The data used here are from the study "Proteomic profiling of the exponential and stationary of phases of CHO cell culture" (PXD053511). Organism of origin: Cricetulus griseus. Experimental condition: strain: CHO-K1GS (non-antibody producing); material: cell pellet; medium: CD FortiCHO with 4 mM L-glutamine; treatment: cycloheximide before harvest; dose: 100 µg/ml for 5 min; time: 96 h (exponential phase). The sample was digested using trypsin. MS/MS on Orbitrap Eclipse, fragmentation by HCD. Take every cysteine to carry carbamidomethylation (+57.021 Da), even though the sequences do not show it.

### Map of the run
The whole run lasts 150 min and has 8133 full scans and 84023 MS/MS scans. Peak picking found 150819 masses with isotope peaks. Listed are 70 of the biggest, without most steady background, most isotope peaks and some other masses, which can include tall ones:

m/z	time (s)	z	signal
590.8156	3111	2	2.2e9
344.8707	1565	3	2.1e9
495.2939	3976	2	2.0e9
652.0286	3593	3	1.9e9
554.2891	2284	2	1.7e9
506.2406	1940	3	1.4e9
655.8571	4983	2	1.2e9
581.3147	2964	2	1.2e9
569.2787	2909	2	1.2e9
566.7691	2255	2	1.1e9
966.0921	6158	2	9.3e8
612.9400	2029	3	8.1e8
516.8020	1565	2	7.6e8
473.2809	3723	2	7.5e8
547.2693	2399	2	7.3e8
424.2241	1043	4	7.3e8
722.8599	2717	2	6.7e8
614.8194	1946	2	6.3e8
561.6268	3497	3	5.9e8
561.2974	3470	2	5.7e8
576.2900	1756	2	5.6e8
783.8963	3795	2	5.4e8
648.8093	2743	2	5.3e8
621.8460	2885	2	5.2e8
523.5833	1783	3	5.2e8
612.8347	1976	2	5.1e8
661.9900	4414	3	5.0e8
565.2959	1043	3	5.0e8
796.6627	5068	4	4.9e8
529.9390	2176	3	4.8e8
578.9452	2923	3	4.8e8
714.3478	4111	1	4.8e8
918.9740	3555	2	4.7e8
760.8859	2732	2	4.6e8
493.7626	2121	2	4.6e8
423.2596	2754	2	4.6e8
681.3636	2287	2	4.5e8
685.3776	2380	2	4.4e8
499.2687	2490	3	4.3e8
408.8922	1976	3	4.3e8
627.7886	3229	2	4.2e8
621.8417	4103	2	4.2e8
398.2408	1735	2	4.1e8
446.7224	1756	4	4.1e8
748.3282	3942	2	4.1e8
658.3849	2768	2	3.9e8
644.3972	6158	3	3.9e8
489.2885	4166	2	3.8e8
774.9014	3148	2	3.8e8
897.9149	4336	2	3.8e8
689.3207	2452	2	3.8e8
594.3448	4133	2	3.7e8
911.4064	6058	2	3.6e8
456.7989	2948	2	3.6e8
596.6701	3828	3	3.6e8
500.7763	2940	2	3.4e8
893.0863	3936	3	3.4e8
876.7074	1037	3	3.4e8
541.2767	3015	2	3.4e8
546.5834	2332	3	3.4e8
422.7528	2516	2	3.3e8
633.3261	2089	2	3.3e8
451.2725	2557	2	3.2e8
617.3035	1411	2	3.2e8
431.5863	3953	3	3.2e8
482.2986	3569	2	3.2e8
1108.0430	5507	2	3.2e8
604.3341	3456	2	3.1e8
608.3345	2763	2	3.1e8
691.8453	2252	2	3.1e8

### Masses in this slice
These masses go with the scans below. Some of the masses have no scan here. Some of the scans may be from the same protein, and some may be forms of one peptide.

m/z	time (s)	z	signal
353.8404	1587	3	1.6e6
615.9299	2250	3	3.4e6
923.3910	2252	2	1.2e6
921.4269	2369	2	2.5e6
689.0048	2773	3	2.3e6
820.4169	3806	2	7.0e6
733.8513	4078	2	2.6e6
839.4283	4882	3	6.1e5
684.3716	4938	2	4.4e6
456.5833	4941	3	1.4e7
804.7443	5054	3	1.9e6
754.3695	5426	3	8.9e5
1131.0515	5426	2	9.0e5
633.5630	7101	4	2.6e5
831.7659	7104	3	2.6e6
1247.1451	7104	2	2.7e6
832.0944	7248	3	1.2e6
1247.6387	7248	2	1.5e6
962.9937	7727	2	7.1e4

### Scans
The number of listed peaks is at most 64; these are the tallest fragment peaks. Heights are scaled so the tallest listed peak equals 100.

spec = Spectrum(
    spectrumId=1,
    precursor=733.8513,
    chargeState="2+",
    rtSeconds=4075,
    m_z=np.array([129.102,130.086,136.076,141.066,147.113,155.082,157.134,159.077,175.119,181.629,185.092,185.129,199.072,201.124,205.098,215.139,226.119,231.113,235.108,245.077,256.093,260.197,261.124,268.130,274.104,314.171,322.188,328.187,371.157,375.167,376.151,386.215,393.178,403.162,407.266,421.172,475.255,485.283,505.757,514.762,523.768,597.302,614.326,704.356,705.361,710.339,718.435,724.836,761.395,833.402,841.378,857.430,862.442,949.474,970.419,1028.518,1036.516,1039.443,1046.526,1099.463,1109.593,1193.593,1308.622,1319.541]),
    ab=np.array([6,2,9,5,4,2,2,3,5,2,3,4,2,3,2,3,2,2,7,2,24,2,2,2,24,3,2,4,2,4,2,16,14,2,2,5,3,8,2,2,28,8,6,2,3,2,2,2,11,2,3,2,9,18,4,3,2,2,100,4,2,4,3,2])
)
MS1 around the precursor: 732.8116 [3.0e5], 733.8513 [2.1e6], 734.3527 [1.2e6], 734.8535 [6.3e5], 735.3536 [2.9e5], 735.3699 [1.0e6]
Ions assigned: 175.119 -> y1 +R | 386.215 -> y4 +GPG | 485.283 -> y5 +V | 614.326 -> y6 +E | 761.395 -> y7 +F | 862.442 -> y8 +T | 949.474 -> y9 +S | 1046.526 -> y10 +P | 523.768 -> y10++ | 1193.593 -> y11 +F | 597.302 -> y11++ | 1308.622 -> y12 +D | 159.077 -> b2 +GT | 274.104 -> b3 +D | 421.172 -> b4 +F | 1028.518 -> y10-H2O | 514.762 -> y10-H2O++ | 141.066 -> b2-H2O | 256.093 -> b3-H2O | 403.162 -> b4-H2O | 393.178 -> a4 | 155.082 -> GP internal | 185.092 -> PS internal
Putative peptide: GTDFPSTFEVGPGR (confident, 99%)

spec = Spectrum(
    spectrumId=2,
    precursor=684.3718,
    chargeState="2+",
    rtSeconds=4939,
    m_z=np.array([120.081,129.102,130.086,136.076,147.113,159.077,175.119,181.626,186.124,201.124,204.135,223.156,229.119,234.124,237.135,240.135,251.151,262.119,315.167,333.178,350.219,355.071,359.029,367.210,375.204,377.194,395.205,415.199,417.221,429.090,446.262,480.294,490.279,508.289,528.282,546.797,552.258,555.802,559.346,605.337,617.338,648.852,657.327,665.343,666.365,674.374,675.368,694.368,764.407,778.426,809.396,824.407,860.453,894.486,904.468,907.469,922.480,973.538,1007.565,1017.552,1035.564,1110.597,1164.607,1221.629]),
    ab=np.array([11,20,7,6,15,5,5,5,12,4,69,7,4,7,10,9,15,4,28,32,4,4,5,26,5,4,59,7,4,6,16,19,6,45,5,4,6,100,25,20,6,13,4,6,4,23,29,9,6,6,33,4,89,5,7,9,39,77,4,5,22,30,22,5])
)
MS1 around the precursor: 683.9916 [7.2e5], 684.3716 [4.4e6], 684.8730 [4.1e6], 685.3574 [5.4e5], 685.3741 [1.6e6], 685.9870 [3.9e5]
Ions assigned: 147.113 -> y1 +K | 204.135 -> y2 +G | 333.178 -> y3 +E | 446.262 -> y4 +L | 559.346 -> y5 +L | 674.374 -> y6 +D | 860.453 -> y7 +W | 973.538 -> y8 +L | 1110.597 -> y9 +H | 555.802 -> y9++ | 605.337 -> y10++ +V | 648.852 -> y11++ +S | 159.077 -> b2 +AS | 395.205 -> b4 +VH | 508.289 -> b5 +L | 694.368 -> b6 +W | 809.396 -> b7 +D | 922.480 -> b8 +L | 1035.564 -> b9 +L | 1164.607 -> b10 +E | 1221.629 -> b11 +G | 129.102 -> y1-H2O | 130.086 -> y1-NH3 | 186.124 -> y2-H2O | 315.167 -> y3-H2O | 546.797 -> y9-H2O++ | 240.135 -> b3-H2O | 377.194 -> b4-H2O | 490.279 -> b5-H2O | 904.468 -> b8-H2O | 1017.552 -> b9-H2O | 367.210 -> a4 | 480.294 -> a5 | 894.486 -> a8 | 1007.565 -> a9 | 675.368 -> precursor-H2O++ | 201.124 -> DL-CO internal | 223.156 -> HL-CO internal | 229.119 -> DL internal | 237.135 -> VH internal | 251.151 -> HL internal | 350.219 -> VHL internal | 415.199 -> LWD internal | 528.282 -> LWDL internal | 552.258 -> HLWD internal
Putative peptide: ASVHLWDLLEGK (confident, 99%)

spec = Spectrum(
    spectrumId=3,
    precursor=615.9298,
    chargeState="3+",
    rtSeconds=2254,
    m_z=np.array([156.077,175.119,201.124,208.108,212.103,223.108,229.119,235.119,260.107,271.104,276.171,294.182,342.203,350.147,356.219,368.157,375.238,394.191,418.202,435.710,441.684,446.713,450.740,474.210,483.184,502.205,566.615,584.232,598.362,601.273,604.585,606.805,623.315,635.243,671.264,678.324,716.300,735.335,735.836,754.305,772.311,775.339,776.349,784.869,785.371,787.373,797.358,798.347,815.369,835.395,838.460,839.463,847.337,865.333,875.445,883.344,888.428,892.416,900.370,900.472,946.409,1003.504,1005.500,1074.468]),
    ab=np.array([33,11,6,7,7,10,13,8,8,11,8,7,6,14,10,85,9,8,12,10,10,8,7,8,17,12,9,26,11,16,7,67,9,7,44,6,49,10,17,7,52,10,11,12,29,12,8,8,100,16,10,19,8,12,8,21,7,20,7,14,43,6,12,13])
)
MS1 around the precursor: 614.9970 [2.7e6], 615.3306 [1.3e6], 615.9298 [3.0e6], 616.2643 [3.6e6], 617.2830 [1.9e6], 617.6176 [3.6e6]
Ions assigned: 156.077 -> y1 +H | 271.104 -> y2 +D | 368.157 -> y3 +P | 483.184 -> y4 +D | 584.232 -> y5 +T | 671.264 -> y6 +S | 772.311 -> y7 +T | 900.370 -> y8 +Q | 798.347 -> y14++ | 502.205 -> b4 | 601.273 -> b5 +V | 716.300 -> b6 +D | 815.369 -> b7 +V | 946.409 -> b8 +M | 1074.468 -> b9 +Q | 350.147 -> y3-H2O | 754.305 -> y7-H2O | 883.344 -> y8-NH3 | 441.684 -> y8-H2O++ | 797.358 -> b7-H2O | 223.108 -> a2 | 474.210 -> a4 | 787.373 -> a7 | 260.107 -> MQ internal
Putative peptide: SYNHVDVMQTSTDPDH (confident, 99%)

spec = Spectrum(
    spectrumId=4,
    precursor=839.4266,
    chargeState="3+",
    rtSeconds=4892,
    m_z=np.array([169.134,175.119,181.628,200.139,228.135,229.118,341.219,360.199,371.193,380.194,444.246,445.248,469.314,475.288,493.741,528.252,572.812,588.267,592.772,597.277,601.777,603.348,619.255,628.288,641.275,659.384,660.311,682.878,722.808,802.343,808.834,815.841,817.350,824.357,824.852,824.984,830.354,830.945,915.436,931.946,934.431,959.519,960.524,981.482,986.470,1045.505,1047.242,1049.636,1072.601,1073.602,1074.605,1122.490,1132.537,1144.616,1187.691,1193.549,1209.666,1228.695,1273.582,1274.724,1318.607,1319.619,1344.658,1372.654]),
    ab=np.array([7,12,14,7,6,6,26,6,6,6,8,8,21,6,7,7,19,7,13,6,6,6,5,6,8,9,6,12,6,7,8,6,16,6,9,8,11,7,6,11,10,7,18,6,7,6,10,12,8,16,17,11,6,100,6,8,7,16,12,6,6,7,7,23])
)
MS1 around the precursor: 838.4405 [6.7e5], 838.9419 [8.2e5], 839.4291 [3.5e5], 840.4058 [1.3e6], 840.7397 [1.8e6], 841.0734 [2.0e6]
Ions assigned: 175.119 -> y1 +R | 360.199 -> y3 +GQ | 659.384 -> y6 +SVL | 960.524 -> y9 +GML | 1144.616 -> y11 +PS | 572.812 -> y11++ | 915.436 -> b8 | 986.470 -> b9 +A | 493.741 -> b9++ | 601.777 -> b11++ +SE | 1273.582 -> b12 +A | 1372.654 -> b13 +V | 528.252 -> b10-H2O++ | 592.772 -> b11-H2O++ | 628.288 -> b12-H2O++ | 1344.658 -> a13
Putative peptide: VRAEAMQEASEAVPSGMLSVLGQR (fairly confident, 90%)
Probable co-eluting peptide: MGAGSSIIENLQSQLK [z=2] - 475.288 -> y4 | 603.348 -> y5 | 959.519 -> y8 | 1072.601 -> y9

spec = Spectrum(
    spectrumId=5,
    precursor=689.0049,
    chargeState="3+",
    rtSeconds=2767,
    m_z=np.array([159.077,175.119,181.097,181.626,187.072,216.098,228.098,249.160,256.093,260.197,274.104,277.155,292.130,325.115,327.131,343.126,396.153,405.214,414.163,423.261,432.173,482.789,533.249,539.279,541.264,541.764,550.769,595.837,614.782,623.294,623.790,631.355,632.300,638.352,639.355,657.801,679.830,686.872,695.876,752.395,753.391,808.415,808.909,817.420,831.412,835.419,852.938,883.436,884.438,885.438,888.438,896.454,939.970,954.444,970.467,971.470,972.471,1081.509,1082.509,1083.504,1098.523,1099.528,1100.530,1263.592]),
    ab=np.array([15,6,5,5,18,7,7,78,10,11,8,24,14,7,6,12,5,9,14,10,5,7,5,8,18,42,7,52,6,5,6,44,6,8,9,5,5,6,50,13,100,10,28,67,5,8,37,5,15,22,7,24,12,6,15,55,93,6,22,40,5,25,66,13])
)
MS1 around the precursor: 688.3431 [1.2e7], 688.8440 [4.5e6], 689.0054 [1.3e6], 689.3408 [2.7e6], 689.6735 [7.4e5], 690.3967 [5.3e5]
Ions assigned: 175.119 -> y1 +R | 482.789 -> y9++ | 595.837 -> y11++ +PE | 631.355 -> y12++ +A | 695.876 -> y13++ +E | 753.391 -> y14++ +D | 817.420 -> y15++ +Q | 852.938 -> y16++ +A | 896.454 -> y17++ +S | 939.970 -> y18++ +S | 187.072 -> b2 +DA | 274.104 -> b3 +S | 432.173 -> b5 +SA | 686.872 -> y13-H2O++ | 808.415 -> y15-H2O++ | 808.909 -> y15-NH3++ | 256.093 -> b3-H2O | 343.126 -> b4-H2O | 414.163 -> b5-H2O | 159.077 -> a2
Putative peptide: DASSAQDEAPEALAPRPPSR (confident, 99%)

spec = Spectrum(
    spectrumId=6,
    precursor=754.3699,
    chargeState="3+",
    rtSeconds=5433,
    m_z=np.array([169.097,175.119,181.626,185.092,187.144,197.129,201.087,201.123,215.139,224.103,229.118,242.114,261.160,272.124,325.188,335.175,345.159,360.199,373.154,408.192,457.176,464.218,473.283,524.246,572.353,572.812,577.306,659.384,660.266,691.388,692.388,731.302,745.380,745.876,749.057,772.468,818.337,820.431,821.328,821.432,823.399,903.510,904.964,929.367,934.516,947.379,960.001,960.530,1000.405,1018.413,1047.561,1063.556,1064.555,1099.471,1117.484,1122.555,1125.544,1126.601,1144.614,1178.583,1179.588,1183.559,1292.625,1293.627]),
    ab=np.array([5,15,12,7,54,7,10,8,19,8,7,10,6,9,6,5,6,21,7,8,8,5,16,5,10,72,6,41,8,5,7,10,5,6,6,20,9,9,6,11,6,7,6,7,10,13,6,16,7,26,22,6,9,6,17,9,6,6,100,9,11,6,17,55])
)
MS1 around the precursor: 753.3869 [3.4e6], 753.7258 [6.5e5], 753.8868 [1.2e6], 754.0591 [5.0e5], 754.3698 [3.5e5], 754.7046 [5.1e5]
Against scan 4, the neutral mass is about 255.17 Da lighter. Shared peaks include scan 4's y1, y3, y6, y9, y11 and y11++. Shifted by that mass: that scan's b8 to 660.266 (b6 here), b9 to 731.302 (b7 here), b12 to 1018.413 (b10 here), b13 to 1117.484 (b11 here).
Ions assigned: 175.119 -> y1 +R | 360.199 -> y3 +GQ | 473.283 -> y4 +L | 572.353 -> y5 +V | 659.384 -> y6 +S | 772.468 -> y7 +L | 903.510 -> y8 +M | 960.530 -> y9 +G | 1047.561 -> y10 +S | 1144.614 -> y11 +P | 572.812 -> y11++ | 201.087 -> b2 +AE | 272.124 -> b3 +A | 660.266 -> b6 +MQE | 731.302 -> b7 +A | 818.337 -> b8 +S | 947.379 -> b9 +E | 1018.413 -> b10 +A | 1117.484 -> b11 +V | 1126.601 -> y11-H2O | 929.367 -> b9-H2O | 1000.405 -> b10-H2O | 1099.471 -> b11-H2O | 185.092 -> PS internal | 197.129 -> VP internal | 201.123 -> LS internal | 224.103 -> PSG-H2O internal | 242.114 -> PSG internal | 373.154 -> PSGM internal
Putative peptide: AEAMQEASEAVPSGMLSVLGQR (confident, 99%)

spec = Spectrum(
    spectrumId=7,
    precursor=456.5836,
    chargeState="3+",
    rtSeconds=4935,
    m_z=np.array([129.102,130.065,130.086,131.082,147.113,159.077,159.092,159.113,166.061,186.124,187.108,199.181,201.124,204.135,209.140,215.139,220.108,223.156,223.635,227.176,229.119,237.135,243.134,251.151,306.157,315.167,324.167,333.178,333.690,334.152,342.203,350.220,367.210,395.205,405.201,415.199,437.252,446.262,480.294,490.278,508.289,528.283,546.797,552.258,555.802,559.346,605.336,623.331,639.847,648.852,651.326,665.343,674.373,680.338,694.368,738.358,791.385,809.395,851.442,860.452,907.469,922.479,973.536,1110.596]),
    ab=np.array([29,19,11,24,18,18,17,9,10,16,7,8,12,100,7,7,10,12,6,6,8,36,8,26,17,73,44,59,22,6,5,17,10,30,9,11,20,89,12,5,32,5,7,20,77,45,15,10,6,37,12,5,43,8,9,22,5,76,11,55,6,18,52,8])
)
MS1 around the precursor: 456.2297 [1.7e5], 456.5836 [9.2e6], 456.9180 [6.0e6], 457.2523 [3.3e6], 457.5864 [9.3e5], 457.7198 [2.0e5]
Same neutral mass as scan 2, at another charge and at about the same time. Recurring here: scan 2's y5, y6, y7, y8, y9, y9++, y10++ and y11++.
Ions assigned: 147.113 -> y1 +K | 204.135 -> y2 +G | 333.178 -> y3 +E | 446.262 -> y4 +L | 223.635 -> y4++ | 559.346 -> y5 +L | 674.373 -> y6 +D | 860.452 -> y7 +W | 973.536 -> y8 +L | 1110.596 -> y9 +H | 555.802 -> y9++ | 605.336 -> y10++ +V | 648.852 -> y11++ +S | 159.077 -> b2 +AS | 395.205 -> b4 +VH | 508.289 -> b5 +L | 694.368 -> b6 +W | 809.395 -> b7 +D | 405.201 -> b7++ | 922.479 -> b8 +L | 129.102 -> y1-H2O | 130.086 -> y1-NH3 | 186.124 -> y2-H2O | 187.108 -> y2-NH3 | 315.167 -> y3-H2O | 546.797 -> y9-H2O++ | 639.847 -> y11-H2O++ | 490.278 -> b5-H2O | 791.385 -> b7-H2O | 131.082 -> a2 | 367.210 -> a4 | 480.294 -> a5 | 199.181 -> LL-CO internal | 201.124 -> DL-CO internal | 209.140 -> VH-CO internal | 215.139 -> LE-CO internal | 223.156 -> HL-CO internal | 227.176 -> LL internal | 229.119 -> DL internal | 237.135 -> VH internal | 243.134 -> LE internal | 251.151 -> HL internal | 306.157 -> SVH-H2O internal | 324.167 -> SVH internal | 342.203 -> DLL internal | 350.220 -> VHL internal | 415.199 -> LWD internal | 437.252 -> SVHL internal | 528.283 -> LWDL internal | 552.258 -> HLWD internal | 159.092 -> immonium W
Putative peptide: ASVHLWDLLEGK (confident, 99%)

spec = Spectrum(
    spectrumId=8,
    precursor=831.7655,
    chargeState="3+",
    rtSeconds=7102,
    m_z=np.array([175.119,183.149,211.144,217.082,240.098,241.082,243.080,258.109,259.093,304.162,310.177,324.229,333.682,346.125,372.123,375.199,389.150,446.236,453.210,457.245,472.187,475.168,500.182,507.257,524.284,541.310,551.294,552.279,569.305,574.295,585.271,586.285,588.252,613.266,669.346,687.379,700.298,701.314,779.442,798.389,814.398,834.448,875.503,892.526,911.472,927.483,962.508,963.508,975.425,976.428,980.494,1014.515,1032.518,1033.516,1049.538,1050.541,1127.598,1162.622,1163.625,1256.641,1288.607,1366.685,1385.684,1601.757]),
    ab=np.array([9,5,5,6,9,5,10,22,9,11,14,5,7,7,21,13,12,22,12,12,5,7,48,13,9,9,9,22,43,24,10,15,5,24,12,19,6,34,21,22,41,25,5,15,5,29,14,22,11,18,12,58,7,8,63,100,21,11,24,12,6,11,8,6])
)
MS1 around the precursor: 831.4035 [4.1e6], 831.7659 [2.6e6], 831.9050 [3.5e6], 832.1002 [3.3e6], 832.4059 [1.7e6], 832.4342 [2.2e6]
Ions assigned: 310.177 -> y2 +YK | 457.245 -> y3 +F | 586.285 -> y4 +E | 701.314 -> y5 +D | 814.398 -> y6 +L | 927.483 -> y7 +L | 1014.515 -> y8 +S | 1127.598 -> y9 +L | 1256.641 -> y10 +E | 1385.684 -> y11 +E | 1601.757 -> y13 +SE | 569.305 -> b6 | 779.442 -> b8 +PI | 892.526 -> b9 +L | 1366.685 -> b13 | 1032.518 -> y18-NH3++ | 453.210 -> b5-NH3 | 551.294 -> b6-H2O | 552.279 -> b6-NH3 | 875.503 -> b9-NH3 | 541.310 -> a6 | 324.229 -> PIL internal | 346.125 -> SEE internal | 475.168 -> SEEE internal | 669.346 -> PILSEE internal
Putative peptide: QGLNGVPILSEEELSLLDEFYK (confident, 99%)

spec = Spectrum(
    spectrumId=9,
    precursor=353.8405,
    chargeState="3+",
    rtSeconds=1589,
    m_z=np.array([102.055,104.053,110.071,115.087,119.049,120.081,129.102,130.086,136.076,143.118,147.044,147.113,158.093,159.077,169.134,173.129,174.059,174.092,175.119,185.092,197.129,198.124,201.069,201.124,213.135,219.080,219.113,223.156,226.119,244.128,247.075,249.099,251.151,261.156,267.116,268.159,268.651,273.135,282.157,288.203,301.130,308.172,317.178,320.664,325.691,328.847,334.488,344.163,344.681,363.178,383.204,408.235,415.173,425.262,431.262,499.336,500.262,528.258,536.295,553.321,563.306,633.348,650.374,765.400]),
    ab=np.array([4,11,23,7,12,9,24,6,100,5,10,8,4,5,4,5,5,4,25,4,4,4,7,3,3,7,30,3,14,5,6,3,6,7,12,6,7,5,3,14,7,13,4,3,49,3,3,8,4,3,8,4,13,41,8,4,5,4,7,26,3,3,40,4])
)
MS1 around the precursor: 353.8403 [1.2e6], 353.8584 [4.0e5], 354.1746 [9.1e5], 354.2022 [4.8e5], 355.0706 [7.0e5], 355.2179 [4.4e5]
Ions assigned: 175.119 -> y1 +R | 288.203 -> y2 +I | 425.262 -> y3 +H | 213.135 -> y3++ | 553.321 -> y4 +Q | 650.374 -> y5 +P | 325.691 -> y5++ | 765.400 -> y6 +D | 383.204 -> y6++ | 158.093 -> y1-NH3 | 408.235 -> y3-NH3 | 536.295 -> y4-NH3 | 268.651 -> y4-NH3++ | 633.348 -> y5-NH3 | 317.178 -> y5-NH3++ | 267.116 -> a2 | 198.124 -> PQ-CO internal | 219.080 -> MD-CO internal | 223.156 -> HI-CO internal | 226.119 -> PQ internal | 247.075 -> MD internal | 251.151 -> HI internal | 363.178 -> PQH internal | 104.053 -> immonium M | 110.071 -> immonium H | 136.076 -> immonium Y
Putative peptide: YMDPQHIR (confident, 99%)

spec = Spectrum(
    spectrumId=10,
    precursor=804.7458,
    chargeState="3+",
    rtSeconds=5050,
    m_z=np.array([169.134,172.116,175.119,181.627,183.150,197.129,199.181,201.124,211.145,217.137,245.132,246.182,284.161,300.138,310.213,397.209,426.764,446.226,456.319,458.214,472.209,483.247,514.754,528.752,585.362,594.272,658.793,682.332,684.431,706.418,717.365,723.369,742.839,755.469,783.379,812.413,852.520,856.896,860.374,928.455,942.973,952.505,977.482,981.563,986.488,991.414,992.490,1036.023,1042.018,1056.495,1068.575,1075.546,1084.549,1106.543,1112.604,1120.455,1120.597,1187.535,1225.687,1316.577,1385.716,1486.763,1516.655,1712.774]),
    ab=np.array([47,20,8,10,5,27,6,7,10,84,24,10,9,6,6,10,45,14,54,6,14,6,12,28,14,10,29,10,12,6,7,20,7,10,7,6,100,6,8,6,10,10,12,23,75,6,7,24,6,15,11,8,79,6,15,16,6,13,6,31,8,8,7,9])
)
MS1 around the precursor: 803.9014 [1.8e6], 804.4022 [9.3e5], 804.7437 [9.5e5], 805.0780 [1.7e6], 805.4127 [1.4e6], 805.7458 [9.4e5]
Ions assigned: 246.182 -> y2 +VK | 456.319 -> y4 +PL | 585.362 -> y5 +E | 684.431 -> y6 +V | 755.469 -> y7 +A | 852.520 -> y8 +P | 426.764 -> y8++ | 981.563 -> y9 +E | 1112.604 -> y10 +M | 1225.687 -> y11 +L | 1385.716 -> y12 +C | 1486.763 -> y13 +T | 812.413 -> y14++ +H | 942.973 -> y17++ +GGF | 986.488 -> y18++ +S | 1036.023 -> y19++ +V | 1084.549 -> y20++ +P | 723.369 -> y20+++ | 245.132 -> b2 +ML | 1187.535 -> b11 | 594.272 -> b11++ | 977.482 -> y18-H2O++ | 1075.546 -> y20-H2O++ | 217.137 -> a2 | 169.134 -> PV-CO internal | 183.150 -> LP-CO internal | 197.129 -> PV internal | 211.145 -> LP internal | 284.161 -> PVS internal | 310.213 -> LPV internal | 397.209 -> EPAV internal
Putative peptide: MLPVSGGFHTCLMEPAVEPLVK (confident, 99%)

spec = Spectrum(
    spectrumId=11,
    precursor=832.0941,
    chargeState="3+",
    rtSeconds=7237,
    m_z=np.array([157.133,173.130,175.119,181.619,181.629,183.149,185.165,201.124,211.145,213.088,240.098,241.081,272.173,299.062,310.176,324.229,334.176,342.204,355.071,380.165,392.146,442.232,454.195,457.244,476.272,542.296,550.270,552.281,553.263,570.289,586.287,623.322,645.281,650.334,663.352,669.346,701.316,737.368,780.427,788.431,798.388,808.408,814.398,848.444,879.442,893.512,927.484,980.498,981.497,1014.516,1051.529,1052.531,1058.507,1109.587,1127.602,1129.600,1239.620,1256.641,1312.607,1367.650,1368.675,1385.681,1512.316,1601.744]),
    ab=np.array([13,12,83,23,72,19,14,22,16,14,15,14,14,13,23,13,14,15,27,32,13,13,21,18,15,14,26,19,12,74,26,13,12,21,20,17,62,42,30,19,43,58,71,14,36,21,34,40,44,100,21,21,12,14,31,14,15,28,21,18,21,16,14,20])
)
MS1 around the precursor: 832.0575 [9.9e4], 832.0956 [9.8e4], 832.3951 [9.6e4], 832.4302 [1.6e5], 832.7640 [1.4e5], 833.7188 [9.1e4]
Against scan 8, this peptide measures about 0.99 Da heavier. Shared peaks include scan 8's y5, y6, y7, y8, y9, y10, y11 and y13. Shifted by that mass: that scan's b6 to 570.289, b8 to 780.427, b9 to 893.512.
Ions assigned: 310.176 -> y2 +YK | 457.244 -> y3 +F | 586.287 -> y4 +E | 701.316 -> y5 +D | 814.398 -> y6 +L | 927.484 -> y7 +L | 1014.516 -> y8 +S | 1127.602 -> y9 +L | 1256.641 -> y10 +E | 1385.681 -> y11 +E | 1601.744 -> y13 +SE | 570.289 -> b6 | 780.427 -> b8 +PI | 893.512 -> b9 +L | 1109.587 -> b11 +SE | 1239.620 -> y10-NH3 | 1368.675 -> y11-NH3 | 454.195 -> b5-NH3 | 552.281 -> b6-H2O | 553.263 -> b6-NH3 | 542.296 -> a6 | 173.130 -> LS-CO internal | 183.149 -> PI-CO internal | 201.124 -> LS internal | 211.145 -> PI internal | 324.229 -> PIL internal | 342.204 -> LLD internal | 392.146 -> DEF internal | 669.346 -> PILSEE internal
Putative peptide: QGLN[Deamidated]GVPILSEEELSLLDEFYK (confident, 99%)

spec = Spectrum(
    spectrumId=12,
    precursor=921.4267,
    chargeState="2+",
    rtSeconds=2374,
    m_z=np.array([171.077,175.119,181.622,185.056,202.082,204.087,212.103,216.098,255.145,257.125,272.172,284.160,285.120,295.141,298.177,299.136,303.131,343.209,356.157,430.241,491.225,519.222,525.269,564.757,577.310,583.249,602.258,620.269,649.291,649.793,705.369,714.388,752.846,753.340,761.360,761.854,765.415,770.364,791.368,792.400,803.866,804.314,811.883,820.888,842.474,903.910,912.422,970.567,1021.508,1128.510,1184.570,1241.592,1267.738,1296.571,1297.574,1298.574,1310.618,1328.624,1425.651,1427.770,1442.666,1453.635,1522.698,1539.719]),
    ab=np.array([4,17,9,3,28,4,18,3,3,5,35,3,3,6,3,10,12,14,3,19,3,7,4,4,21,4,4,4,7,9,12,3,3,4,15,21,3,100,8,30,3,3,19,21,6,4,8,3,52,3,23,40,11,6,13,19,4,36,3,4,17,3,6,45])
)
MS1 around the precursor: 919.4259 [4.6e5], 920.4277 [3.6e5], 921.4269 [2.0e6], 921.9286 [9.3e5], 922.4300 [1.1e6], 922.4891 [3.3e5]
Ions assigned: 175.119 -> y1 +R | 272.172 -> y2 +P | 343.209 -> y3 +A | 430.241 -> y4 +S | 577.310 -> y5 +F | 705.369 -> y6 +Q | 792.400 -> y7 +S | 1021.508 -> y9 +TQ | 1184.570 -> y10 +Y | 1241.592 -> y11 +G | 1328.624 -> y12 +S | 1442.666 -> y13 +N | 1539.719 -> y14 +P | 770.364 -> y14++ | 820.888 -> y15++ +T | 202.082 -> b2 +SN | 303.131 -> b3 +T | 255.145 -> y2-NH3 | 1310.618 -> y12-H2O | 1425.651 -> y13-NH3 | 1522.698 -> y14-NH3 | 761.360 -> y14-H2O++ | 761.854 -> y14-NH3++ | 811.883 -> y15-H2O++ | 185.056 -> b2-NH3 | 285.120 -> b3-H2O | 583.249 -> b6-H2O | 804.314 -> b8-NH3 | 912.422 -> precursor-H2O++ | 212.103 -> PN internal | 216.098 -> NT internal | 299.136 -> PNS internal | 356.157 -> PNSG internal | 491.225 -> QSQF internal | 519.222 -> PNSGY internal | 620.269 -> PNSGYT internal
Putative peptide: SNTPNSGYTQSQFSAPR (confident, 99%)

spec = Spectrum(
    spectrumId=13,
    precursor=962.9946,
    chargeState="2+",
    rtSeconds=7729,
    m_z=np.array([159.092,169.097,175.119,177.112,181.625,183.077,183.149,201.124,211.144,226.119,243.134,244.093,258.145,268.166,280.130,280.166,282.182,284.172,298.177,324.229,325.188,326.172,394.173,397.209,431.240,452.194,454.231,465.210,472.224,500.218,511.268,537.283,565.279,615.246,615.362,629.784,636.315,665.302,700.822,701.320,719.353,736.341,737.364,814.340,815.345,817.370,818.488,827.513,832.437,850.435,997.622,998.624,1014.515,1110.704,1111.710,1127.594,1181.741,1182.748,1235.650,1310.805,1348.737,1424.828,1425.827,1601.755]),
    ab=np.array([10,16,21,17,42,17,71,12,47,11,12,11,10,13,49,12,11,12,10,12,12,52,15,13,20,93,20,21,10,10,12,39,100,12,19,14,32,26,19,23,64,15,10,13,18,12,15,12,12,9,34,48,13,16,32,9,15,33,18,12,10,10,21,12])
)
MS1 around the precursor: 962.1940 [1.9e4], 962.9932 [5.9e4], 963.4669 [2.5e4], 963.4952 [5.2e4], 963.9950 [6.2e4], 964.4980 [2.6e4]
Ions assigned: 701.320 -> y5 | 1014.515 -> y8 +SLL | 1127.594 -> y9 +L | 1601.755 -> y13 | 211.144 -> b2 +PI | 324.229 -> b3 +L | 183.149 -> a2
Putative peptide: PILSEEELSLLDEFYK (tentative, 45%)

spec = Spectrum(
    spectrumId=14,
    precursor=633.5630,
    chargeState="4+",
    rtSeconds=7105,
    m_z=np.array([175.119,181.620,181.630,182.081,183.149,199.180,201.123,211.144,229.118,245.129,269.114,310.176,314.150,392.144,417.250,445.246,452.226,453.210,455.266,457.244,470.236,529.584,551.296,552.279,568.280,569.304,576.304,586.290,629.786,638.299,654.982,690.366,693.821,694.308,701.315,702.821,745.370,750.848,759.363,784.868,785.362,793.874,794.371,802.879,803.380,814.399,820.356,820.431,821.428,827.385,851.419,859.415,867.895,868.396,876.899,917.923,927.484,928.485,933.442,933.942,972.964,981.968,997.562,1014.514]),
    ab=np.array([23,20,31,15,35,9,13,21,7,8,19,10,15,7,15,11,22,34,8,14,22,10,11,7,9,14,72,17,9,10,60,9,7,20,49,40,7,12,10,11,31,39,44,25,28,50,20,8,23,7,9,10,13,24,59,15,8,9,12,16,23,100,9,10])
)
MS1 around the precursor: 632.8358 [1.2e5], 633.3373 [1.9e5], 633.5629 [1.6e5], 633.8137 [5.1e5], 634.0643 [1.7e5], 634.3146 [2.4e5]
Against scan 8, this peptide measures about 37.95 Da heavier. Recurring here: that scan's b6, y2, y3, y4, y5, y6, y7 and y8.
Ions assigned: 310.176 -> y2 +YK | 457.244 -> y3 +F | 586.290 -> y4 +E | 701.315 -> y5 +D | 814.399 -> y6 +L | 927.484 -> y7 +L | 1014.514 -> y8 +S | 820.356 -> y13++ | 876.899 -> y14++ +L | 933.442 -> y15++ +I | 981.968 -> y16++ +P | 470.236 -> b5 | 569.304 -> b6 +V | 568.280 -> y4-H2O | 867.895 -> y14-H2O++ | 972.964 -> y16-H2O++ | 452.226 -> b5-H2O | 453.210 -> b5-NH3 | 551.296 -> b6-H2O | 552.279 -> b6-NH3 | 392.144 -> DEF internal | 868.396 -> y14-H2O++ iso1 | 933.942 -> y15++ iso1
Putative peptide: QGLNGVPILSEEELSLLDEFYK with a calcium ion in place of two protons (+37.947 Da) (unlocalised) (fairly confident, 90%)

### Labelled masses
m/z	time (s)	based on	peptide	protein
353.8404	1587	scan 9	YMDPQHIR	Malonyl-CoA-acyl carrier protein transacylase, mitochondrial (G3HXT8)
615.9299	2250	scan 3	SYNHVDVMQTSTDPDH	Malonyl-CoA-acyl carrier protein transacylase, mitochondrial (G3HXT8)
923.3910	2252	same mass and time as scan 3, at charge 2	SYNHVDVMQTSTDPDH	Malonyl-CoA-acyl carrier protein transacylase, mitochondrial (G3HXT8)
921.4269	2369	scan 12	SNTPNSGYTQSQFSAPR	Caprin1
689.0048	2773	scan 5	DASSAQDEAPEALAPRPPSR	Malonyl-CoA-acyl carrier protein transacylase, mitochondrial (G3HXT8)
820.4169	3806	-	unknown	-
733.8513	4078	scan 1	GTDFPSTFEVGPGR	Malonyl-CoA-acyl carrier protein transacylase, mitochondrial (G3HXT8)
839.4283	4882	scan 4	VRAEAMQEASEAVPSGMLSVLGQR	Malonyl-CoA-acyl carrier protein transacylase, mitochondrial (G3HXT8)
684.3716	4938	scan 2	ASVHLWDLLEGK	Caprin1
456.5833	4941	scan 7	ASVHLWDLLEGK	Caprin1
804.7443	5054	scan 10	MLPVSGGFHTCLMEPAVEPLVK	Malonyl-CoA-acyl carrier protein transacylase, mitochondrial (G3HXT8)
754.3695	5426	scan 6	AEAMQEASEAVPSGMLSVLGQR	Malonyl-CoA-acyl carrier protein transacylase, mitochondrial (G3HXT8)
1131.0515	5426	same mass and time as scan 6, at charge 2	AEAMQEASEAVPSGMLSVLGQR	Malonyl-CoA-acyl carrier protein transacylase, mitochondrial (G3HXT8)
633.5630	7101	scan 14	QGLNGVPILSEEELSLLDEFYK + a calcium ion in place of two protons (+37.947 Da) (site open)	Caprin1
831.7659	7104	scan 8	QGLNGVPILSEEELSLLDEFYK	Caprin1
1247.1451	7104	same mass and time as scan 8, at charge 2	QGLNGVPILSEEELSLLDEFYK	Caprin1
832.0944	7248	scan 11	QGLN[Deamidated]GVPILSEEELSLLDEFYK	Caprin1
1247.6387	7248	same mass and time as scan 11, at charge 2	QGLN[Deamidated]GVPILSEEELSLLDEFYK	Caprin1
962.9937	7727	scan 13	PILSEEELSLLDEFYK (only a guess)	Caprin1, if the peptide is right

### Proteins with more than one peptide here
- Scans 1, 3, 4, 5, 6, 9 and 10: 7 peptides of Malonyl-CoA-acyl carrier protein transacylase, mitochondrial (I79_015852, G3HXT8). These scans cover residues 88-107, 223-246, 308-329, 352-359, 385-398 and 414-429 of its 429 residues.
- Scans 2, 7, 8, 11, 12 and 14: 3 peptides of Caprin-1 isoform X2 (Caprin1, A0A9J7JVV4). These scans cover residues 168-189, 208-219 and 642-658 of its 707 residues. Scan 13 may belong here too.